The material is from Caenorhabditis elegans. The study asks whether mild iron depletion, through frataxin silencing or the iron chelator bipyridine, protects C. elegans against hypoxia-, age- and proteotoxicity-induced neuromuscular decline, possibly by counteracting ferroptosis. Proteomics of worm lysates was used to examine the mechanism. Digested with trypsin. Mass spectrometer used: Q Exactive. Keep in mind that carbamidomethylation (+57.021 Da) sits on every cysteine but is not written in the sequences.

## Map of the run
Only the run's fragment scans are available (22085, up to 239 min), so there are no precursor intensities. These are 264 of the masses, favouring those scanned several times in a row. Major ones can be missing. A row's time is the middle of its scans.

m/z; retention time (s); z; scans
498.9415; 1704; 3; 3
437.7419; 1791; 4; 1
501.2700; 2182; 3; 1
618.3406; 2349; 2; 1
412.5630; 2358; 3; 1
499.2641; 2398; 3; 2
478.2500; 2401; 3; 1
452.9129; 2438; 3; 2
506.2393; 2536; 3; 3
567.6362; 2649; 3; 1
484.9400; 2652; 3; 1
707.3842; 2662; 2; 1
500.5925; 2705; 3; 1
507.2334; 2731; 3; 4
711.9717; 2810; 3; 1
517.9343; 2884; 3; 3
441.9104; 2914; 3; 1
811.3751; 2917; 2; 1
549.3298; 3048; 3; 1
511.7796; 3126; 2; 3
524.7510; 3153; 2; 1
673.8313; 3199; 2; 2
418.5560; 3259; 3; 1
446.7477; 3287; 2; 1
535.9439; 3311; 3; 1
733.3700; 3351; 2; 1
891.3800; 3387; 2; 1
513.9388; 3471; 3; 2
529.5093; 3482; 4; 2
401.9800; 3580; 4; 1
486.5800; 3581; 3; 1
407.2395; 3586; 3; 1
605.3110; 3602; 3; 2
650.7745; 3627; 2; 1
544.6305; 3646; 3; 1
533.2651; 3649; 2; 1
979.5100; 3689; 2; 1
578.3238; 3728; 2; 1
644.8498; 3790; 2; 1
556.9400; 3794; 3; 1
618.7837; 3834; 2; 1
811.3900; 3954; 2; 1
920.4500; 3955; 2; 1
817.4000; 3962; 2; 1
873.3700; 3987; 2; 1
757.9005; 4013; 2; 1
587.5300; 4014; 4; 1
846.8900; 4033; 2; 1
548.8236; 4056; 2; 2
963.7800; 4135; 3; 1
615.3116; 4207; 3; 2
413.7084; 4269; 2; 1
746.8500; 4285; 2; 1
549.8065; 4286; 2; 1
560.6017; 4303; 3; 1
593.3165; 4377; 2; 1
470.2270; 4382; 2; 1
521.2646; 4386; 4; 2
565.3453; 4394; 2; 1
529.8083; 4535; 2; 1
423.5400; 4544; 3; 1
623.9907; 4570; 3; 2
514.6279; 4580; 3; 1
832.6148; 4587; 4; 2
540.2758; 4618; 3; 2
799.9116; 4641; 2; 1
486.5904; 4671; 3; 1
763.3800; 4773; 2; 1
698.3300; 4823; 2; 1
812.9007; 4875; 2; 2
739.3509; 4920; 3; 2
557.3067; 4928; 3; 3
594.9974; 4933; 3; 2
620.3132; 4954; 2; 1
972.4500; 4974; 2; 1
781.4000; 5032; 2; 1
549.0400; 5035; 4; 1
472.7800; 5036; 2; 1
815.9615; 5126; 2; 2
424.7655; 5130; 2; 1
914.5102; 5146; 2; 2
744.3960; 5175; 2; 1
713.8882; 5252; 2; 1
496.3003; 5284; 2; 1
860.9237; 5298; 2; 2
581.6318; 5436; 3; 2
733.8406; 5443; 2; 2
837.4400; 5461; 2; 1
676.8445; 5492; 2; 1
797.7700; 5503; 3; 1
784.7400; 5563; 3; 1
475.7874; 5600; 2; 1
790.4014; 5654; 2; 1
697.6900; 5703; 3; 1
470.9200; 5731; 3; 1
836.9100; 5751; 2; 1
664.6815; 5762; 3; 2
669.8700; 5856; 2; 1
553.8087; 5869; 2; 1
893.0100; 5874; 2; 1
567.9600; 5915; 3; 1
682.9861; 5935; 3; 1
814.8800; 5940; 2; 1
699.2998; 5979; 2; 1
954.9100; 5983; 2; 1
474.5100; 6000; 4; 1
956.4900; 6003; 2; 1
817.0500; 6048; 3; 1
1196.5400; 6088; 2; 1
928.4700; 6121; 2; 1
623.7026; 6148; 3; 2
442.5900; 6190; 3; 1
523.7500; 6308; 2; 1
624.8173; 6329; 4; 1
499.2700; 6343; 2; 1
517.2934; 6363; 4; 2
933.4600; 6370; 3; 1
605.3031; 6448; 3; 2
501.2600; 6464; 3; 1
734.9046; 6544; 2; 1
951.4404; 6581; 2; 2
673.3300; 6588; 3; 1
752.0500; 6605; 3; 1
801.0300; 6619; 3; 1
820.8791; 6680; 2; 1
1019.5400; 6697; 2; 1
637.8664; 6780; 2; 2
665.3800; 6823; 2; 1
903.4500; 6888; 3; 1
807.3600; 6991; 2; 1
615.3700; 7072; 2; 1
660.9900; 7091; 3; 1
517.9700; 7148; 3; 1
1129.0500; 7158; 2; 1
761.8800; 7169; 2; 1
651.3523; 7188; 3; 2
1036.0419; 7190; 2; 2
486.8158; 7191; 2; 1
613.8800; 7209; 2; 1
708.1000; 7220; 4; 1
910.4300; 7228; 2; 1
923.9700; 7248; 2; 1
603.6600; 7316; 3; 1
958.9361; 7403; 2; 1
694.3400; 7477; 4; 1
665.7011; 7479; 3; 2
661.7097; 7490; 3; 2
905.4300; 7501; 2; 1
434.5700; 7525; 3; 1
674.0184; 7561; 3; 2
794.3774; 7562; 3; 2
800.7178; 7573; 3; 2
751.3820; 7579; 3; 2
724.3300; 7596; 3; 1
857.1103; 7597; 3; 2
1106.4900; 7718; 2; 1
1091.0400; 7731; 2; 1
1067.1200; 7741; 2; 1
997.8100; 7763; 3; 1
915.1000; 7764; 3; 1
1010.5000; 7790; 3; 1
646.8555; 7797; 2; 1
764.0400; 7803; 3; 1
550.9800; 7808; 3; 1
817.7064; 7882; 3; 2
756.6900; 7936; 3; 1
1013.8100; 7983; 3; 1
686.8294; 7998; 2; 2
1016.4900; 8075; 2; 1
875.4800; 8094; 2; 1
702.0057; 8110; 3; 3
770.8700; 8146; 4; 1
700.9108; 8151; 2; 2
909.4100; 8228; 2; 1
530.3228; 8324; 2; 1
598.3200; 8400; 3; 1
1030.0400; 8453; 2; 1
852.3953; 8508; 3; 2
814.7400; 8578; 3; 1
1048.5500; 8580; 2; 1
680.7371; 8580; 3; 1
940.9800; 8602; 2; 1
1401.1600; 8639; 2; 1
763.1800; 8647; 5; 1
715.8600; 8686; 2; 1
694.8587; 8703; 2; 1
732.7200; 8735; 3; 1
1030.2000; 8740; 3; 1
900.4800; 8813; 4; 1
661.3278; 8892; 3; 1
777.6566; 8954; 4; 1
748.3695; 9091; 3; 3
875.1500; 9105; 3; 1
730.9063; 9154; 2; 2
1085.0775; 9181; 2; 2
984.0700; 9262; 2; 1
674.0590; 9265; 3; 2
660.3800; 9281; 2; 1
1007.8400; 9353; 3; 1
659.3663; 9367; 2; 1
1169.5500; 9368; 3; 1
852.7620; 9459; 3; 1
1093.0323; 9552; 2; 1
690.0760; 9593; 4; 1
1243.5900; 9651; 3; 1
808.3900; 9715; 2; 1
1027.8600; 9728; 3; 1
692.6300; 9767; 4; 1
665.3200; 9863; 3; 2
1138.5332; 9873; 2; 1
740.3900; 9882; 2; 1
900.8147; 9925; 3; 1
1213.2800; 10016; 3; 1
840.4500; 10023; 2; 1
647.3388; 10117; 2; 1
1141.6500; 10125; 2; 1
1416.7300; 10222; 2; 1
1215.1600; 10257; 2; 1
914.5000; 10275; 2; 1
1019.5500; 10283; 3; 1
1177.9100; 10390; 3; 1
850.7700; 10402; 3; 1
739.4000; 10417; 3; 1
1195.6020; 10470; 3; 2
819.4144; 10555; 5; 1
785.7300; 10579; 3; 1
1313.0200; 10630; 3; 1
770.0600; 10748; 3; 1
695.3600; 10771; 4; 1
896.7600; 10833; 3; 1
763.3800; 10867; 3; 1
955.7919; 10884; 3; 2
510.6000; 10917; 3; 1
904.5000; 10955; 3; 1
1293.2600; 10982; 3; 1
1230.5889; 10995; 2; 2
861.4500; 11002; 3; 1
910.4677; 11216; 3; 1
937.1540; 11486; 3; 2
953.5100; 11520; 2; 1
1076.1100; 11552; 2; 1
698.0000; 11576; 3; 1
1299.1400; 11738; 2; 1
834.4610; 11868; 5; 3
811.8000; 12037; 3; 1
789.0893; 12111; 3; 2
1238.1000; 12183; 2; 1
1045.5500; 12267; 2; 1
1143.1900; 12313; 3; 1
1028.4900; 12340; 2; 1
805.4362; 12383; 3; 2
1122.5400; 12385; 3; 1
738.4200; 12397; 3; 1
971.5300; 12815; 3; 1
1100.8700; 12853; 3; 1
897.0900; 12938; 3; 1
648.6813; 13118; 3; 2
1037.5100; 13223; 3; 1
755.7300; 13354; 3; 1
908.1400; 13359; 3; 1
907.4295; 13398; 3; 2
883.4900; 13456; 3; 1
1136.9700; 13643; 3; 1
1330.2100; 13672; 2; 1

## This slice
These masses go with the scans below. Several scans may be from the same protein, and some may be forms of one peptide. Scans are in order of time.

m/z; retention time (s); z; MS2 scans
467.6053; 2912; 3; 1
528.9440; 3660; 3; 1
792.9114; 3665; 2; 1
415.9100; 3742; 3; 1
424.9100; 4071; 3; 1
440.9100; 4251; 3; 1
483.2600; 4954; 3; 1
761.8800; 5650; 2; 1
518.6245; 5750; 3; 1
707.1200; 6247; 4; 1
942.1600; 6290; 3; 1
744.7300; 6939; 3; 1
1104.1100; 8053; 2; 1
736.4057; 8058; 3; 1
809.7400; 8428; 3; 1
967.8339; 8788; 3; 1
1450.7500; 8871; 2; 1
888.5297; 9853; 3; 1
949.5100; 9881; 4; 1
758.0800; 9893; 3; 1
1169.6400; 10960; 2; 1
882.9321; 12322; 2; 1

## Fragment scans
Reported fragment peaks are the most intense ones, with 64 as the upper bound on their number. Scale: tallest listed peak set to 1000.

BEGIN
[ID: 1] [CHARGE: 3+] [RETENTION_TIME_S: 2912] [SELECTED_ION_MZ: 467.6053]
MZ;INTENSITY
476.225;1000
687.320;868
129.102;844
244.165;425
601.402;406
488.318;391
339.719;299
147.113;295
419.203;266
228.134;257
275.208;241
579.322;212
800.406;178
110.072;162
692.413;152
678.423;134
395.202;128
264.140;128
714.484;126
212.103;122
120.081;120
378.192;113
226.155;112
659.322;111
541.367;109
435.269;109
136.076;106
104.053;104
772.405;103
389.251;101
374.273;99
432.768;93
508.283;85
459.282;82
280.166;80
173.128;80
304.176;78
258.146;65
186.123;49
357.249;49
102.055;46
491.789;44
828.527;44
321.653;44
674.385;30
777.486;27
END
Labelled peaks: 120.08 = immonium F, 129.10 = y1-H2O+, 147.11 = y1+, 212.10 = internal PN, 228.13 = internal NI, 275.21 = y2+, 304.18 = b2+, 357.25 = y3-NH3+, 374.27 = y3+, 419.20 = b3+, 476.23 = b4+, 488.32 = y4+, 601.40 = y5+, 659.32 = a6+, 687.32 = b6+, 714.48 = y6+, 772.41 = a7+, 800.41 = b7+, 828.53 = y7+
Best hit: RFDGPNIINVKK
Estimated confidence: very high, 99%

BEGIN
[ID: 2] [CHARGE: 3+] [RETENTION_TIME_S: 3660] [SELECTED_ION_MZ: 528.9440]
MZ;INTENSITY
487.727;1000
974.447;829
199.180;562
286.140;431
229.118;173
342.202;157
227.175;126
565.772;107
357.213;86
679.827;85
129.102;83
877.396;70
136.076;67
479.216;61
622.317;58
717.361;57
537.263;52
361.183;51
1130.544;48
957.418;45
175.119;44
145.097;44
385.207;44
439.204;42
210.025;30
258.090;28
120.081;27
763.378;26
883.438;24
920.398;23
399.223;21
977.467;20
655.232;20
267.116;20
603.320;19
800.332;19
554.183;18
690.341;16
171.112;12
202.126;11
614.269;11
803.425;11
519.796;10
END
Labelled peaks: 171.11 = internal IG, 175.12 = y1+, 199.18 = a2+, 227.18 = b2+, 229.12 = internal ID, 258.09 = internal PC, 286.14 = internal DIG, 342.20 = b3+, 361.18 = y3+, 385.21 = internal DIGV, 399.22 = internal IDIG, 439.20 = y7++, 479.22 = y8-NH3++, 487.73 = y8++, 537.26 = y9++, 565.77 = y10++, 603.32 = y5+, 614.27 = internal PCNNK, 622.32 = y11++, 679.83 = y12++, 717.36 = y6+, 877.40 = y7+, 957.42 = y8-NH3+, 974.45 = y8+, 1130.54 = y10+
Best hit: LIDIGVPCNNKGER
Estimated confidence: very high, 99%

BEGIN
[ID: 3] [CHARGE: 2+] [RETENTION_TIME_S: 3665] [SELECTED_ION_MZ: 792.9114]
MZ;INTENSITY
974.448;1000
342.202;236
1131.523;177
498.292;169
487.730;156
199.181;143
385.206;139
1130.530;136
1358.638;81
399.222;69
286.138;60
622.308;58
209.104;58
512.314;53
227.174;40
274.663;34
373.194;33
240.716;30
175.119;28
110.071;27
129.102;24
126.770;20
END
Same neutral mass as scan 2, in a different charge state and at about the same time. Shared peaks include scan 2's b2+, b3+, y1+, y8+, y8++, y10+ and y11++.
Labelled peaks: 175.12 = y1+, 199.18 = a2+, 227.17 = b2+, 286.14 = internal DIG, 342.20 = b3+, 385.21 = internal DIGV, 399.22 = internal IDIG, 487.73 = y8++, 512.31 = b5+, 622.31 = y11++, 974.45 = y8+, 1130.53 = y10+, 1358.64 = y12+
Best hit: LIDIGVPCNNKGER
Estimated confidence: high, 90%

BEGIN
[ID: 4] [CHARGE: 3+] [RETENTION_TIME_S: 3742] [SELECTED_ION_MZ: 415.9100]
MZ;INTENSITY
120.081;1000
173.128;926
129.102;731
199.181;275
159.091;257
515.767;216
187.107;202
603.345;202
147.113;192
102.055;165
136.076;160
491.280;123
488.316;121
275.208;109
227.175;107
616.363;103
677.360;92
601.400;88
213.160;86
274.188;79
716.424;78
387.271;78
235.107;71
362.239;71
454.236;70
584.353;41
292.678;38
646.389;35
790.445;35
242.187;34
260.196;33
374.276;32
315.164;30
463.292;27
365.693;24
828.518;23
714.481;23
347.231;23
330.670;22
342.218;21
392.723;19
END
Labelled peaks: 120.08 = immonium F, 129.10 = y1-H2O+, 147.11 = y1+, 235.11 = a2+, 275.21 = y2+, 374.28 = y3+, 463.29 = y8++, 488.32 = y4+, 601.40 = y5+, 714.48 = y6+, 828.52 = y7+
Best hit: FDGPNIINVKK with an M+1 precursor
Estimated confidence: very high, 99%

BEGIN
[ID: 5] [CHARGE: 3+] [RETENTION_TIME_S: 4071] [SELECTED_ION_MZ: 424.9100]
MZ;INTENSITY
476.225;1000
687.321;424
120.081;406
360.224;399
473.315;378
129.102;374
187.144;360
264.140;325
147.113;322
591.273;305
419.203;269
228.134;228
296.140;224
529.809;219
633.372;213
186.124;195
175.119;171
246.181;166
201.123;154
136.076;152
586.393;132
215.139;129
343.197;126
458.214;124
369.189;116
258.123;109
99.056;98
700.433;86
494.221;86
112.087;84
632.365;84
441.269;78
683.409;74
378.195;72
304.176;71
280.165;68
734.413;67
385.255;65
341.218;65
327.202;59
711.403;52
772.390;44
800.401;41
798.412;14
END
Relative to scan 1, the neutral mass is about 128.09 Da lighter. Shared peaks include scan 1's b2+, b3+, b4+, b6+, b7+ and y1+. Shifted by that mass: that scan's y3+ to 246.18 (y2+ here), y4+ to 360.22 (y3+ here), y6+ to 586.39 (y5+ here), y7+ to 700.43 (y6+ here).
Labelled peaks: 112.09 = immonium R-NH3, 120.08 = immonium F, 129.10 = y1-H2O+, 147.11 = y1+, 228.13 = internal NI, 246.18 = y2+, 304.18 = b2+, 327.20 = internal INV, 341.22 = internal NII, 343.20 = y3-NH3+, 360.22 = y3+, 419.20 = b3+, 458.21 = b4-H2O+, 476.23 = b4+, 586.39 = y5+, 683.41 = y6-NH3+, 687.32 = b6+, 700.43 = y6+, 800.40 = b7+
Best hit: RFDGPNIINVK
Estimated confidence: high, 90%

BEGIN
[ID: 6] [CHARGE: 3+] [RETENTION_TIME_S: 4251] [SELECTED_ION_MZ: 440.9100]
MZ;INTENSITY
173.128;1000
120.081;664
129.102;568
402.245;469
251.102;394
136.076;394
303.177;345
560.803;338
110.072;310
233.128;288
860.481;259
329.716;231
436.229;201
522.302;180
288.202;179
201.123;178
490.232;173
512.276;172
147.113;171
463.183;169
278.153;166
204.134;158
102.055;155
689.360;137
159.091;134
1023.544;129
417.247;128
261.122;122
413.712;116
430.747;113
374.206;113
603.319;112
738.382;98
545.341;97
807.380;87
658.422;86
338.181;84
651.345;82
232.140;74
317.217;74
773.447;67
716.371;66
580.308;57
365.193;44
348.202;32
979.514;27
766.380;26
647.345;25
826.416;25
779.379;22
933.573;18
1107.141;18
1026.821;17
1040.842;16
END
Labelled peaks: 102.06 = immonium E, 136.08 = immonium Y, 173.13 = a2+, 201.12 = b2+, 288.20 = y2+, 329.72 = y5++, 374.21 = y9+++, 417.25 = y3+, 430.75 = y7++, 463.18 = internal PYSD, 512.28 = y8++, 545.34 = y4+, 560.80 = y9++, 658.42 = y5+, 773.45 = y6+, 860.48 = y7+, 1023.54 = y8+
Best hit: SLPYSDLKEIR
Estimated confidence: very high, 99%

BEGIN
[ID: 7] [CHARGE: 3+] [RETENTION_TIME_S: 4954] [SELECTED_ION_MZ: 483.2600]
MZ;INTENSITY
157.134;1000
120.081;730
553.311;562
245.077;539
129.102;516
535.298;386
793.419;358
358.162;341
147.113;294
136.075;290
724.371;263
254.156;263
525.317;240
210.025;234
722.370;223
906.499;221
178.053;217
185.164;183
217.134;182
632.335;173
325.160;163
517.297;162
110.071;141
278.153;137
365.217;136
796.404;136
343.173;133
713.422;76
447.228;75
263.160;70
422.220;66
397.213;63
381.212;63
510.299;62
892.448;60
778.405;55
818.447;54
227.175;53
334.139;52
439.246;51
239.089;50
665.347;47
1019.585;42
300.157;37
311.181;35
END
Labelled peaks: 120.08 = immonium F, 129.10 = y1-H2O+, 147.11 = y1+, 157.13 = a2+, 300.16 = b3+, 334.14 = internal DFA, 358.16 = internal IDE, 365.22 = y3+, 397.21 = y8++, 510.30 = y10++, 632.34 = y12++, 722.37 = y7+, 793.42 = y8+, 906.50 = y9+, 1019.59 = y10+
Best hit: AIDEILAGKGDFAK
Estimated confidence: high, 90%

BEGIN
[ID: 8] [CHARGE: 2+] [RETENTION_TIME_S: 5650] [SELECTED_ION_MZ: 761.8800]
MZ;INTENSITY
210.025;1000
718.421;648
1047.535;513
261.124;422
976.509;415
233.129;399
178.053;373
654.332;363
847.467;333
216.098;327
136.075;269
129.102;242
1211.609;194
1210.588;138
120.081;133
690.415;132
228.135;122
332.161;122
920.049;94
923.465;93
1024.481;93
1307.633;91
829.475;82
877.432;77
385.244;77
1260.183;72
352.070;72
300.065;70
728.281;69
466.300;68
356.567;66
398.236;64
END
Labelled peaks: 136.08 = immonium Y, 216.10 = b2+, 233.13 = internal PY-CO, 261.12 = internal PY, 332.16 = internal PYA, 654.33 = y11++, 718.42 = y6+, 847.47 = y7+, 976.51 = y8+, 1047.54 = y9+, 1210.59 = y10+
Best hit: TNPYAEEPVYARL
Estimated confidence: very high, 99%

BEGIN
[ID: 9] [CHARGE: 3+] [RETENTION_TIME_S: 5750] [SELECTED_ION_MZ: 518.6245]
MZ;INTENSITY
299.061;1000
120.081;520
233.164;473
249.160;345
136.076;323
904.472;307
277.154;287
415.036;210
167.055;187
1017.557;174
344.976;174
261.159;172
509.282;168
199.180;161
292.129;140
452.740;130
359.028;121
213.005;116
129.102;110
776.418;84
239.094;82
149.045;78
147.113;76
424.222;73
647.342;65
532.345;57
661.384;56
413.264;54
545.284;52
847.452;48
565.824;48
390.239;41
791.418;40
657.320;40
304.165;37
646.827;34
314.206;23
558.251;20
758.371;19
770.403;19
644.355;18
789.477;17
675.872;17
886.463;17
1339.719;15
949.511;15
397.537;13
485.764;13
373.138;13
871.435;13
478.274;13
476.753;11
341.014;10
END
Labelled peaks: 120.08 = immonium F, 129.10 = y1-H2O+, 136.08 = immonium Y, 147.11 = y1+, 233.16 = a2+, 249.16 = internal LY-CO, 261.16 = b2+, 277.15 = internal LY, 373.14 = internal GADE, 390.24 = internal LYL, 424.22 = b3+, 452.74 = y9++, 509.28 = y10++, 532.35 = y5+, 565.82 = y11++, 644.36 = y6-NH3+, 661.38 = y6+, 776.42 = y7+, 847.45 = y8+, 886.46 = y9-H2O+, 904.47 = y9+, 1017.56 = y10+
Best hit: FLYLLGADEGKVTK
Estimated confidence: very high, 99%

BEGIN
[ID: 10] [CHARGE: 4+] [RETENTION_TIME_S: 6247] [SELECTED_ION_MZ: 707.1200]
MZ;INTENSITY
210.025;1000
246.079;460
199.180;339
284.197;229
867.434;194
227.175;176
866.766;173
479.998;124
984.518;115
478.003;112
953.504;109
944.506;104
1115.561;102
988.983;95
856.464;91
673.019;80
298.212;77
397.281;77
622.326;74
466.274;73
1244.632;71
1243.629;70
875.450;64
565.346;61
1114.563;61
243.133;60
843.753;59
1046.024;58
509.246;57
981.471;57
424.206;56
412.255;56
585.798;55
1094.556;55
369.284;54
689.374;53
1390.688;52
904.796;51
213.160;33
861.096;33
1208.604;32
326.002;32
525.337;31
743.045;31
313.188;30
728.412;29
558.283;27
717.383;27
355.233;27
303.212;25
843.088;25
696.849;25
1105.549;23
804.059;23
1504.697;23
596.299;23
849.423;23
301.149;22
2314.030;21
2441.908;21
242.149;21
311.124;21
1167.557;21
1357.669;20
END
Labelled peaks: 199.18 = a2+, 227.18 = b2+, 298.21 = b3+, 301.15 = internal ATQ, 303.21 = y2+, 466.27 = y3+, 558.28 = y8++, 565.35 = y4+, 622.33 = y9++, 728.41 = y5+, 743.05 = y18+++, 843.09 = y21+++, 856.46 = y6+, 866.77 = y22+++, 984.52 = y7+, 988.98 = y16++, 1105.55 = y18-NH3++, 1115.56 = y8+, 1243.63 = y9+, 1244.63 = y9+ M+1, 1390.69 = y10+
Best hit: LLATQAHLGSTNLNFQMQQYVYKR with an M+1 precursor
Estimated confidence: moderate, 70%
Could also be: LLATQAHLGSTN[Deamidated]LNFQMQQYVYKR - very low, 15%; LLATQAHLGSTNLN[Deamidated]FQMQQYVYKR - very low, 10%
Either deamidation, or the instrument picked a heavier isotope.

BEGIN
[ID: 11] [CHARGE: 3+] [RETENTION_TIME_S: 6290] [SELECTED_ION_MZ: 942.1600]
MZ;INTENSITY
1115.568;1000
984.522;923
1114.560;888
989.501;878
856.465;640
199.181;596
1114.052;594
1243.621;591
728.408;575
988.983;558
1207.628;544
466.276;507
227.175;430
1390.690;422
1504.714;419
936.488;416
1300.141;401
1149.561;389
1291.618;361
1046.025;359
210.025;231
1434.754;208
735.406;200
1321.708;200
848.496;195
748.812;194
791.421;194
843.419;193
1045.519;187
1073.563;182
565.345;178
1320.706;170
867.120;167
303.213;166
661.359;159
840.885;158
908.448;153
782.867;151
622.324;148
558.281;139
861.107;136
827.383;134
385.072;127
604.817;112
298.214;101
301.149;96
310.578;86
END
Labelled peaks: 199.18 = a2+, 227.18 = b2+, 298.21 = b3+, 301.15 = internal ATQ, 303.21 = y2+, 466.28 = y3+, 558.28 = y8++, 565.35 = y4+, 728.41 = y5+, 735.41 = b7+, 791.42 = b15++, 848.50 = b8+, 856.47 = y6+, 908.45 = y14-NH3++, 936.49 = precursor-NH3+++, 984.52 = y7+, 988.98 = y16++, 1045.52 = y17++, 1046.03 = y17++ M+1, 1114.05 = y18++, 1114.56 = y18++ M+1, 1115.57 = y8+, 1149.56 = y19++, 1207.63 = b12+, 1243.62 = y9+, 1320.71 = b13+, 1321.71 = b13+ M+1, 1390.69 = y10+, 1434.75 = b14+, 1504.71 = y11+
Best hit: LLATQAHLGSTNLNFQMQQYVYKR
Estimated confidence: very high, 99%

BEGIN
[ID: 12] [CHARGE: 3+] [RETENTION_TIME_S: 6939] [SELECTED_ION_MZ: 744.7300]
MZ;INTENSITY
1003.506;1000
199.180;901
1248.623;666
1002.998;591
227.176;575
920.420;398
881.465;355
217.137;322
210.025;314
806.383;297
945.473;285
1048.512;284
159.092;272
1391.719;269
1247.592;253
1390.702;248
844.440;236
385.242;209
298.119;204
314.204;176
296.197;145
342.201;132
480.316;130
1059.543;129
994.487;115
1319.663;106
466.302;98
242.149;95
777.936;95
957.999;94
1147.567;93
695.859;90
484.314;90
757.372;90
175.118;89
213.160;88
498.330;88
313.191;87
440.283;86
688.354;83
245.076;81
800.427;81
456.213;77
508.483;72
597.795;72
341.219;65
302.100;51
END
Labelled peaks: 175.12 = y1+, 199.18 = a2+, 227.18 = b2+, 245.08 = internal DE, 302.10 = internal DEG, 314.20 = a3+, 342.20 = b3+, 385.24 = internal SLLA, 695.86 = y13++, 800.43 = y15-NH3++, 806.38 = y7+, 920.42 = y8+, 945.47 = y18++, 994.49 = y19-NH3++, 1003.00 = y19++, 1003.51 = y19++ M+1, 1048.51 = y9+, 1059.54 = y20++, 1147.57 = y10+, 1248.62 = y11+, 1319.66 = y12+, 1390.70 = y13+
Best hit: ILDEGSLLAATVKNPENSGFR with an M+1 precursor
Estimated confidence: very high, 99%

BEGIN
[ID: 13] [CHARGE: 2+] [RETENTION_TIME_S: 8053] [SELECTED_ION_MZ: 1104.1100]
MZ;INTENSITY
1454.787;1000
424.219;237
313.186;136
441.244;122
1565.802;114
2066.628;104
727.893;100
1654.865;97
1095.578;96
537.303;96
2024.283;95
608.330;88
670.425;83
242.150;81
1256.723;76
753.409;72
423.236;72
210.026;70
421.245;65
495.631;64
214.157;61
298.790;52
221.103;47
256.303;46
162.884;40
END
Labelled peaks: 214.16 = internal LQ-CO, 242.15 = internal LQ, 313.19 = b3+, 423.24 = b4-H2O+, 424.22 = b4-NH3+, 441.24 = b4+, 537.30 = b5-NH3+, 670.43 = y6+, 727.89 = y14++, 1095.58 = b11+, 1454.79 = y14+, 1565.80 = y15-NH3+
Best hit: QALQLAQPTGSIDVDVSPVLR
Estimated confidence: high, 90%

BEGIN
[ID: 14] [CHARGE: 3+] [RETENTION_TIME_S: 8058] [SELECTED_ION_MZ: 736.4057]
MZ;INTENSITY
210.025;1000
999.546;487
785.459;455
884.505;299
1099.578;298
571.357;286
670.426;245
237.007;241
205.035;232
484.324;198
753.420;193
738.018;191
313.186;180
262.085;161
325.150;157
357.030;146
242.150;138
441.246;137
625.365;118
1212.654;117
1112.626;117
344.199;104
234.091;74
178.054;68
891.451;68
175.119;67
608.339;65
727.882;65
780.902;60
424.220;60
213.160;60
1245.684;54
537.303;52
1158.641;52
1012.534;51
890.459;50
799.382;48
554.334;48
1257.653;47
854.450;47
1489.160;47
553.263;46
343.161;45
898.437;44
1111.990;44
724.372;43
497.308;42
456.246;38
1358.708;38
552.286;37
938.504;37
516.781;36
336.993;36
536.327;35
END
Same neutral mass as scan 13, at another charge and at about the same time. Recurring here: scan 13's b3+, b4+ and y6+.
Labelled peaks: 175.12 = y1+, 213.16 = internal VL, 242.15 = internal LQ, 313.19 = b3+, 343.16 = internal PTGS, 424.22 = b4-NH3+, 441.25 = b4+, 456.25 = internal PTGSI, 484.32 = y4+, 536.33 = b5-H2O+, 537.30 = b5-NH3+, 554.33 = b5+, 571.36 = y5+, 608.34 = b6-NH3+, 625.37 = b6+, 670.43 = y6+, 753.42 = b7+, 785.46 = y7+, 884.51 = y8+, 999.55 = y9+, 1112.63 = y10+
Best hit: QALQLAQPTGSIDVDVSPVLR
Estimated confidence: very high, 99%

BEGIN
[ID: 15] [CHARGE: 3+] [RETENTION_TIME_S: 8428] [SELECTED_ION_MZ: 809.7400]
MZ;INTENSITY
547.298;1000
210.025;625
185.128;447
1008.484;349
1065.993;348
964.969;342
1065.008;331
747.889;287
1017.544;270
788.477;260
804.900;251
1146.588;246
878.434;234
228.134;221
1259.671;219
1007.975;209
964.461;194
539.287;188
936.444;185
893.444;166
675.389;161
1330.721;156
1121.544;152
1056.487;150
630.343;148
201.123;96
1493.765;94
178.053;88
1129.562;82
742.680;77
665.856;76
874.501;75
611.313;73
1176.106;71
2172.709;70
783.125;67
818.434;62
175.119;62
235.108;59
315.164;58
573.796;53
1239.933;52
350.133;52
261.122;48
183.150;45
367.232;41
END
Labelled peaks: 175.12 = y1+, 185.13 = b2+, 228.13 = internal IN, 235.11 = internal YA, 315.16 = internal INS, 350.13 = internal DYA, 539.29 = b6-NH3+, 547.30 = y5+, 573.80 = y10++, 630.34 = y11++, 665.86 = y12++, 675.39 = y6+, 788.48 = y7+, 804.90 = y14++, 878.43 = y15++, 964.46 = y17++, 964.97 = y17++ M+1, 1007.98 = y18++, 1008.48 = y18++ M+1, 1017.54 = y9+, 1056.49 = y19-NH3++, 1065.01 = y19++, 1121.54 = y20++, 1129.56 = y10-NH3+, 1146.59 = y10+, 1259.67 = y11+, 1330.72 = y12+, 1493.77 = y13+
Best hit: LAINSGDFDYALENDIKPAFGR with an M+1 precursor
Estimated confidence: very high, 99%

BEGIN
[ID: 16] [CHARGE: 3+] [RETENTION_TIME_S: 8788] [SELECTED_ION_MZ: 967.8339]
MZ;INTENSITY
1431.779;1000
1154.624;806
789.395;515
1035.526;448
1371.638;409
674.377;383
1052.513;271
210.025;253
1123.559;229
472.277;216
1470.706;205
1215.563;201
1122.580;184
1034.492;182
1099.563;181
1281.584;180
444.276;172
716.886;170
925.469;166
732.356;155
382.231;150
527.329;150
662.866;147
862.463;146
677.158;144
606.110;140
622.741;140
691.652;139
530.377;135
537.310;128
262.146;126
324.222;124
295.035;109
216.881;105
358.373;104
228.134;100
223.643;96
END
Labelled peaks: 444.28 = y4+, 674.38 = y6+, 789.40 = y7+, 925.47 = b18-NH3++, 1034.49 = b10-H2O+, 1035.53 = y9+, 1052.51 = b10+, 1122.58 = y10+, 1215.56 = b11+, 1371.64 = b13+, 1431.78 = y13+, 1470.71 = b14+
Best hit: IDHQAVTEASYVGVPVISFVN[Deamidated]TESPLK
Estimated confidence: high, 90%

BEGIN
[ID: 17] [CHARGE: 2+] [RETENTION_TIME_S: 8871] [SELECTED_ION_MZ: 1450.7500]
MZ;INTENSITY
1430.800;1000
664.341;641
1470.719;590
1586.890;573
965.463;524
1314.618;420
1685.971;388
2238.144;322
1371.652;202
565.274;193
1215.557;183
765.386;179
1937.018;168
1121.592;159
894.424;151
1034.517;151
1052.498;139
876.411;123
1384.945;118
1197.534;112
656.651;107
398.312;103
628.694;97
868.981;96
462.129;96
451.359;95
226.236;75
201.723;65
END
Against scan 16, the neutral mass is about 0.99 Da lighter. Shared peaks include that scan's b10+, b11+, b13+ and b14+. Shifted by that mass: scan 16's y10+ to 1121.59, y13+ to 1430.80.
Labelled peaks: 565.27 = b5+, 664.34 = b6+, 765.39 = b7+, 876.41 = b8-H2O+, 894.42 = b8+, 965.46 = b9+, 1052.50 = b10+, 1121.59 = y10+, 1197.53 = b11-H2O+, 1215.56 = b11+, 1314.62 = b12+, 1371.65 = b13+, 1430.80 = y13+, 1470.72 = b14+, 1586.89 = y15+, 1685.97 = y16+
Best hit: IDHQAVTEASYVGVPVISFVNTESPLK
Estimated confidence: high, 90%

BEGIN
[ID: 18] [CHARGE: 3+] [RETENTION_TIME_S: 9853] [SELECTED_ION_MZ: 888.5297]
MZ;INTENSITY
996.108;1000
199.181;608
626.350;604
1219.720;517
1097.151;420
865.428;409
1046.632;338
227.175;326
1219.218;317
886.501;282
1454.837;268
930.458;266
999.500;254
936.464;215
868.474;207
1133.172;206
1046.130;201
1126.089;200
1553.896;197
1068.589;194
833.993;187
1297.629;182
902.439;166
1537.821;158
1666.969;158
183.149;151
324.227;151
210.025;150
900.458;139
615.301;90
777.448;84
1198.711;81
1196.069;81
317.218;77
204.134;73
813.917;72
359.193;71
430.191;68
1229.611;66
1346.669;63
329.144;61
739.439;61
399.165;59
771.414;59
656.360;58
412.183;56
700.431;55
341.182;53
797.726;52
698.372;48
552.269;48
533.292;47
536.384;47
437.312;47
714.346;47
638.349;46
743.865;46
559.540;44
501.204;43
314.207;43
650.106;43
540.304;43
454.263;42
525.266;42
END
Labelled peaks: 199.18 = a2+, 204.13 = y2+, 227.18 = b2+, 314.21 = b3+, 317.22 = y3+, 324.23 = internal PLI, 329.14 = internal EAGA, 359.19 = internal LSSA, 437.31 = internal PLII, 454.26 = b5-H2O+, 536.38 = internal PLIIV, 656.36 = b7-H2O+, 700.43 = y8+, 771.41 = b8+, 777.45 = y17++, 833.99 = y18++, 868.47 = y10-H2O+, 886.50 = y10+, 1046.13 = y22++, 1046.63 = y22++ M+1, 1198.71 = y13+, 1219.22 = y26++, 1219.72 = y26++ M+1, 1454.84 = y16+, 1553.90 = y17+, 1666.97 = y18+
Best hit: ILSSATTPLIIVGAQALKGEAGAALLGK
Estimated confidence: high, 90%

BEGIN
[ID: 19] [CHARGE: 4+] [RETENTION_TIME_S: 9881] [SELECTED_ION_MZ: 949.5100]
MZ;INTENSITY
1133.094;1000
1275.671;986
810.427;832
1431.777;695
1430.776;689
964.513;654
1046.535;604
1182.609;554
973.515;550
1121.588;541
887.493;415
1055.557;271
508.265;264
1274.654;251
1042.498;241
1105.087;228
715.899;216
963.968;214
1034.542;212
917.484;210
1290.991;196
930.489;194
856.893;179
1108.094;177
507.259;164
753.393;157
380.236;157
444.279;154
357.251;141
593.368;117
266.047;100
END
Labelled peaks: 357.25 = y3+, 444.28 = y4+, 715.90 = y13++, 887.49 = y8+, 930.49 = b17++, 1034.54 = y9+, 1046.54 = b19-H2O++, 1055.56 = b19++, 1105.09 = b20++, 1121.59 = y10+, 1430.78 = y13+, 1431.78 = y13+ M+1
Best hit: LLVISDPRIDHQ[Deamidated]AVTEASYVGVPVISFVNTESPLK
Estimated confidence: low, 40%
Could also be: LLVISDPRIDHQAVTEASYVGVPVISFVNTESPLK with an M+1 precursor - very low, 35%
Either deamidation, or the instrument picked a heavier isotope.

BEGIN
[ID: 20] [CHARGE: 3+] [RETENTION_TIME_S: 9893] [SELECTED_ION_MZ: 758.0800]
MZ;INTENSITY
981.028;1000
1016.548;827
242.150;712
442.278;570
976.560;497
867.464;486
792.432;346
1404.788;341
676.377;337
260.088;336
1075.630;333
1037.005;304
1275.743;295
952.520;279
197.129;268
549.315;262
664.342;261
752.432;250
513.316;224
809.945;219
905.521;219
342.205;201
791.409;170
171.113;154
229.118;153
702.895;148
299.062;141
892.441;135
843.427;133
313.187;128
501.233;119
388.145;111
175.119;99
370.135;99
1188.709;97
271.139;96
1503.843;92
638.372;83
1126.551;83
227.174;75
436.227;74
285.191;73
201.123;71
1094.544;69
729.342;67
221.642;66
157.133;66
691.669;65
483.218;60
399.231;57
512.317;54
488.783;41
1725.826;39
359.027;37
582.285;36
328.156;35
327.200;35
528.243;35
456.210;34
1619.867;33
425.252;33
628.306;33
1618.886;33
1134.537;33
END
Labelled peaks: 175.12 = y1+, 242.15 = b3+, 285.19 = a4+, 313.19 = b4+, 436.23 = y3+, 488.78 = y8++, 549.32 = y4+, 638.37 = y11++, 664.34 = y5+, 702.90 = y12++, 752.43 = y13++, 792.43 = y6+, 809.95 = y14++, 905.52 = y7+, 976.56 = y8+, 1075.63 = y9+, 1188.71 = y10+, 1275.74 = y11+, 1404.79 = y12+, 1503.84 = y13+, 1618.89 = y14+
Best hit: AAVAGGLNDVESLVALKDLFNR
Estimated confidence: very high, 98%

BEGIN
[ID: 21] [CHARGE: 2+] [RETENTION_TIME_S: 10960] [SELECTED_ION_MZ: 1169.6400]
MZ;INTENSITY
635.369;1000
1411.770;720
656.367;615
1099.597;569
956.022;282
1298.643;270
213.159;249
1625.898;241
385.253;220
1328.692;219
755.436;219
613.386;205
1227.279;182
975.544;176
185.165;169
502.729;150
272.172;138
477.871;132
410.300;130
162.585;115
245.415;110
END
Labelled peaks: 185.17 = a2+, 213.16 = b2+, 272.17 = y2+, 385.25 = y3+, 656.37 = y6+, 755.44 = y7+, 956.02 = y18++, 1099.60 = y10+, 1411.77 = y13+, 1625.90 = y15+
Best hit: VLVDPGMTILQACALVGVDIPR with an M+1 precursor
Estimated confidence: high, 90%

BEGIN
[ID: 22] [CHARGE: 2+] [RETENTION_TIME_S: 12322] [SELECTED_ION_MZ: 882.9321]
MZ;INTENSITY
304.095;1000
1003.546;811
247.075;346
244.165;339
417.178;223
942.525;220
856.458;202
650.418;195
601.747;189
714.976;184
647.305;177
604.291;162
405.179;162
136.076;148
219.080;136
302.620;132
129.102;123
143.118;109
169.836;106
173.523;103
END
Labelled peaks: 129.10 = y1-H2O+, 219.08 = a2+, 244.17 = y2+, 247.08 = b2+, 304.10 = b3+, 417.18 = b4+, 1003.55 = y9+
Best hit: DMGLMDVFGDVIDIPK
Estimated confidence: high, 90%

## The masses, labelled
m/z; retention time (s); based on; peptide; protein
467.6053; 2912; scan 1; RFDGPNIINVKK; rps-0
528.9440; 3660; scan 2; LIDIGVPCNNKGER; rps-0
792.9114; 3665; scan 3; LIDIGVPCNNKGER; rps-0
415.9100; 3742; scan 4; FDGPNIINVKK with an M+1 precursor; rps-0
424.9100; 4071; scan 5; RFDGPNIINVK; rps-0
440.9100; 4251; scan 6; SLPYSDLKEIR; nuo-5
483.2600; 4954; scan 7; AIDEILAGKGDFAK; nuo-5
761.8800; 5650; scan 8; TNPYAEEPVYARL; nuo-5
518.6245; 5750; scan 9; FLYLLGADEGKVTK; nuo-5
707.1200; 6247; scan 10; LLATQAHLGSTNLNFQMQQYVYKR with an M+1 precursor (uncertain); rps-0
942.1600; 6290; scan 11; LLATQAHLGSTNLNFQMQQYVYKR; rps-0
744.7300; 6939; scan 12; ILDEGSLLAATVKNPENSGFR with an M+1 precursor; nsf-1
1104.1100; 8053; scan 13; QALQLAQPTGSIDVDVSPVLR; nuo-5
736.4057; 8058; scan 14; QALQLAQPTGSIDVDVSPVLR; nuo-5
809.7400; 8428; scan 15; LAINSGDFDYALENDIKPAFGR with an M+1 precursor; nsf-1
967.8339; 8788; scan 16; IDHQAVTEASYVGVPVISFVN[Deamidated]TESPLK; rps-0
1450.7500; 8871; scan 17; IDHQAVTEASYVGVPVISFVNTESPLK; rps-0
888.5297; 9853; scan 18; ILSSATTPLIIVGAQALKGEAGAALLGK; nuo-5
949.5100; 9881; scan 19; LLVISDPRIDHQ[Deamidated]AVTEASYVGVPVISFVNTESPLK (only a guess); rps-0, if the peptide is right
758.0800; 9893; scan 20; AAVAGGLNDVESLVALKDLFNR; nuo-5
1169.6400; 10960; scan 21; VLVDPGMTILQACALVGVDIPR with an M+1 precursor; nuo-5
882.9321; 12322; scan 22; DMGLMDVFGDVIDIPK; nsf-1

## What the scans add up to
- Scans 1, 2, 3, 4, 5, 10, 11, 16 and 17: 6 peptides of Small ribosomal subunit protein uS2 (rps-0, P46769). These scans cover residues 18-53 and 129-169 of its 276 residues. Scan 19 may belong here too.
- Scans 6, 7, 8, 9, 13, 14, 18, 20 and 21: 8 peptides of NADH-ubiquinone oxidoreductase 75 kDa subunit, mitochondrial (nuo-5, Q9N4Y8). These scans cover residues 41-62, 342-363, 455-496, 544-557, 633-643, 667-687 and 717-729 of its 729 residues.
- Scans 12, 15 and 22: 3 peptides of Vesicle-fusing ATPase (nsf-1, Q94392). These scans cover residues 550-571, 594-614 and 731-746 of its 824 residues.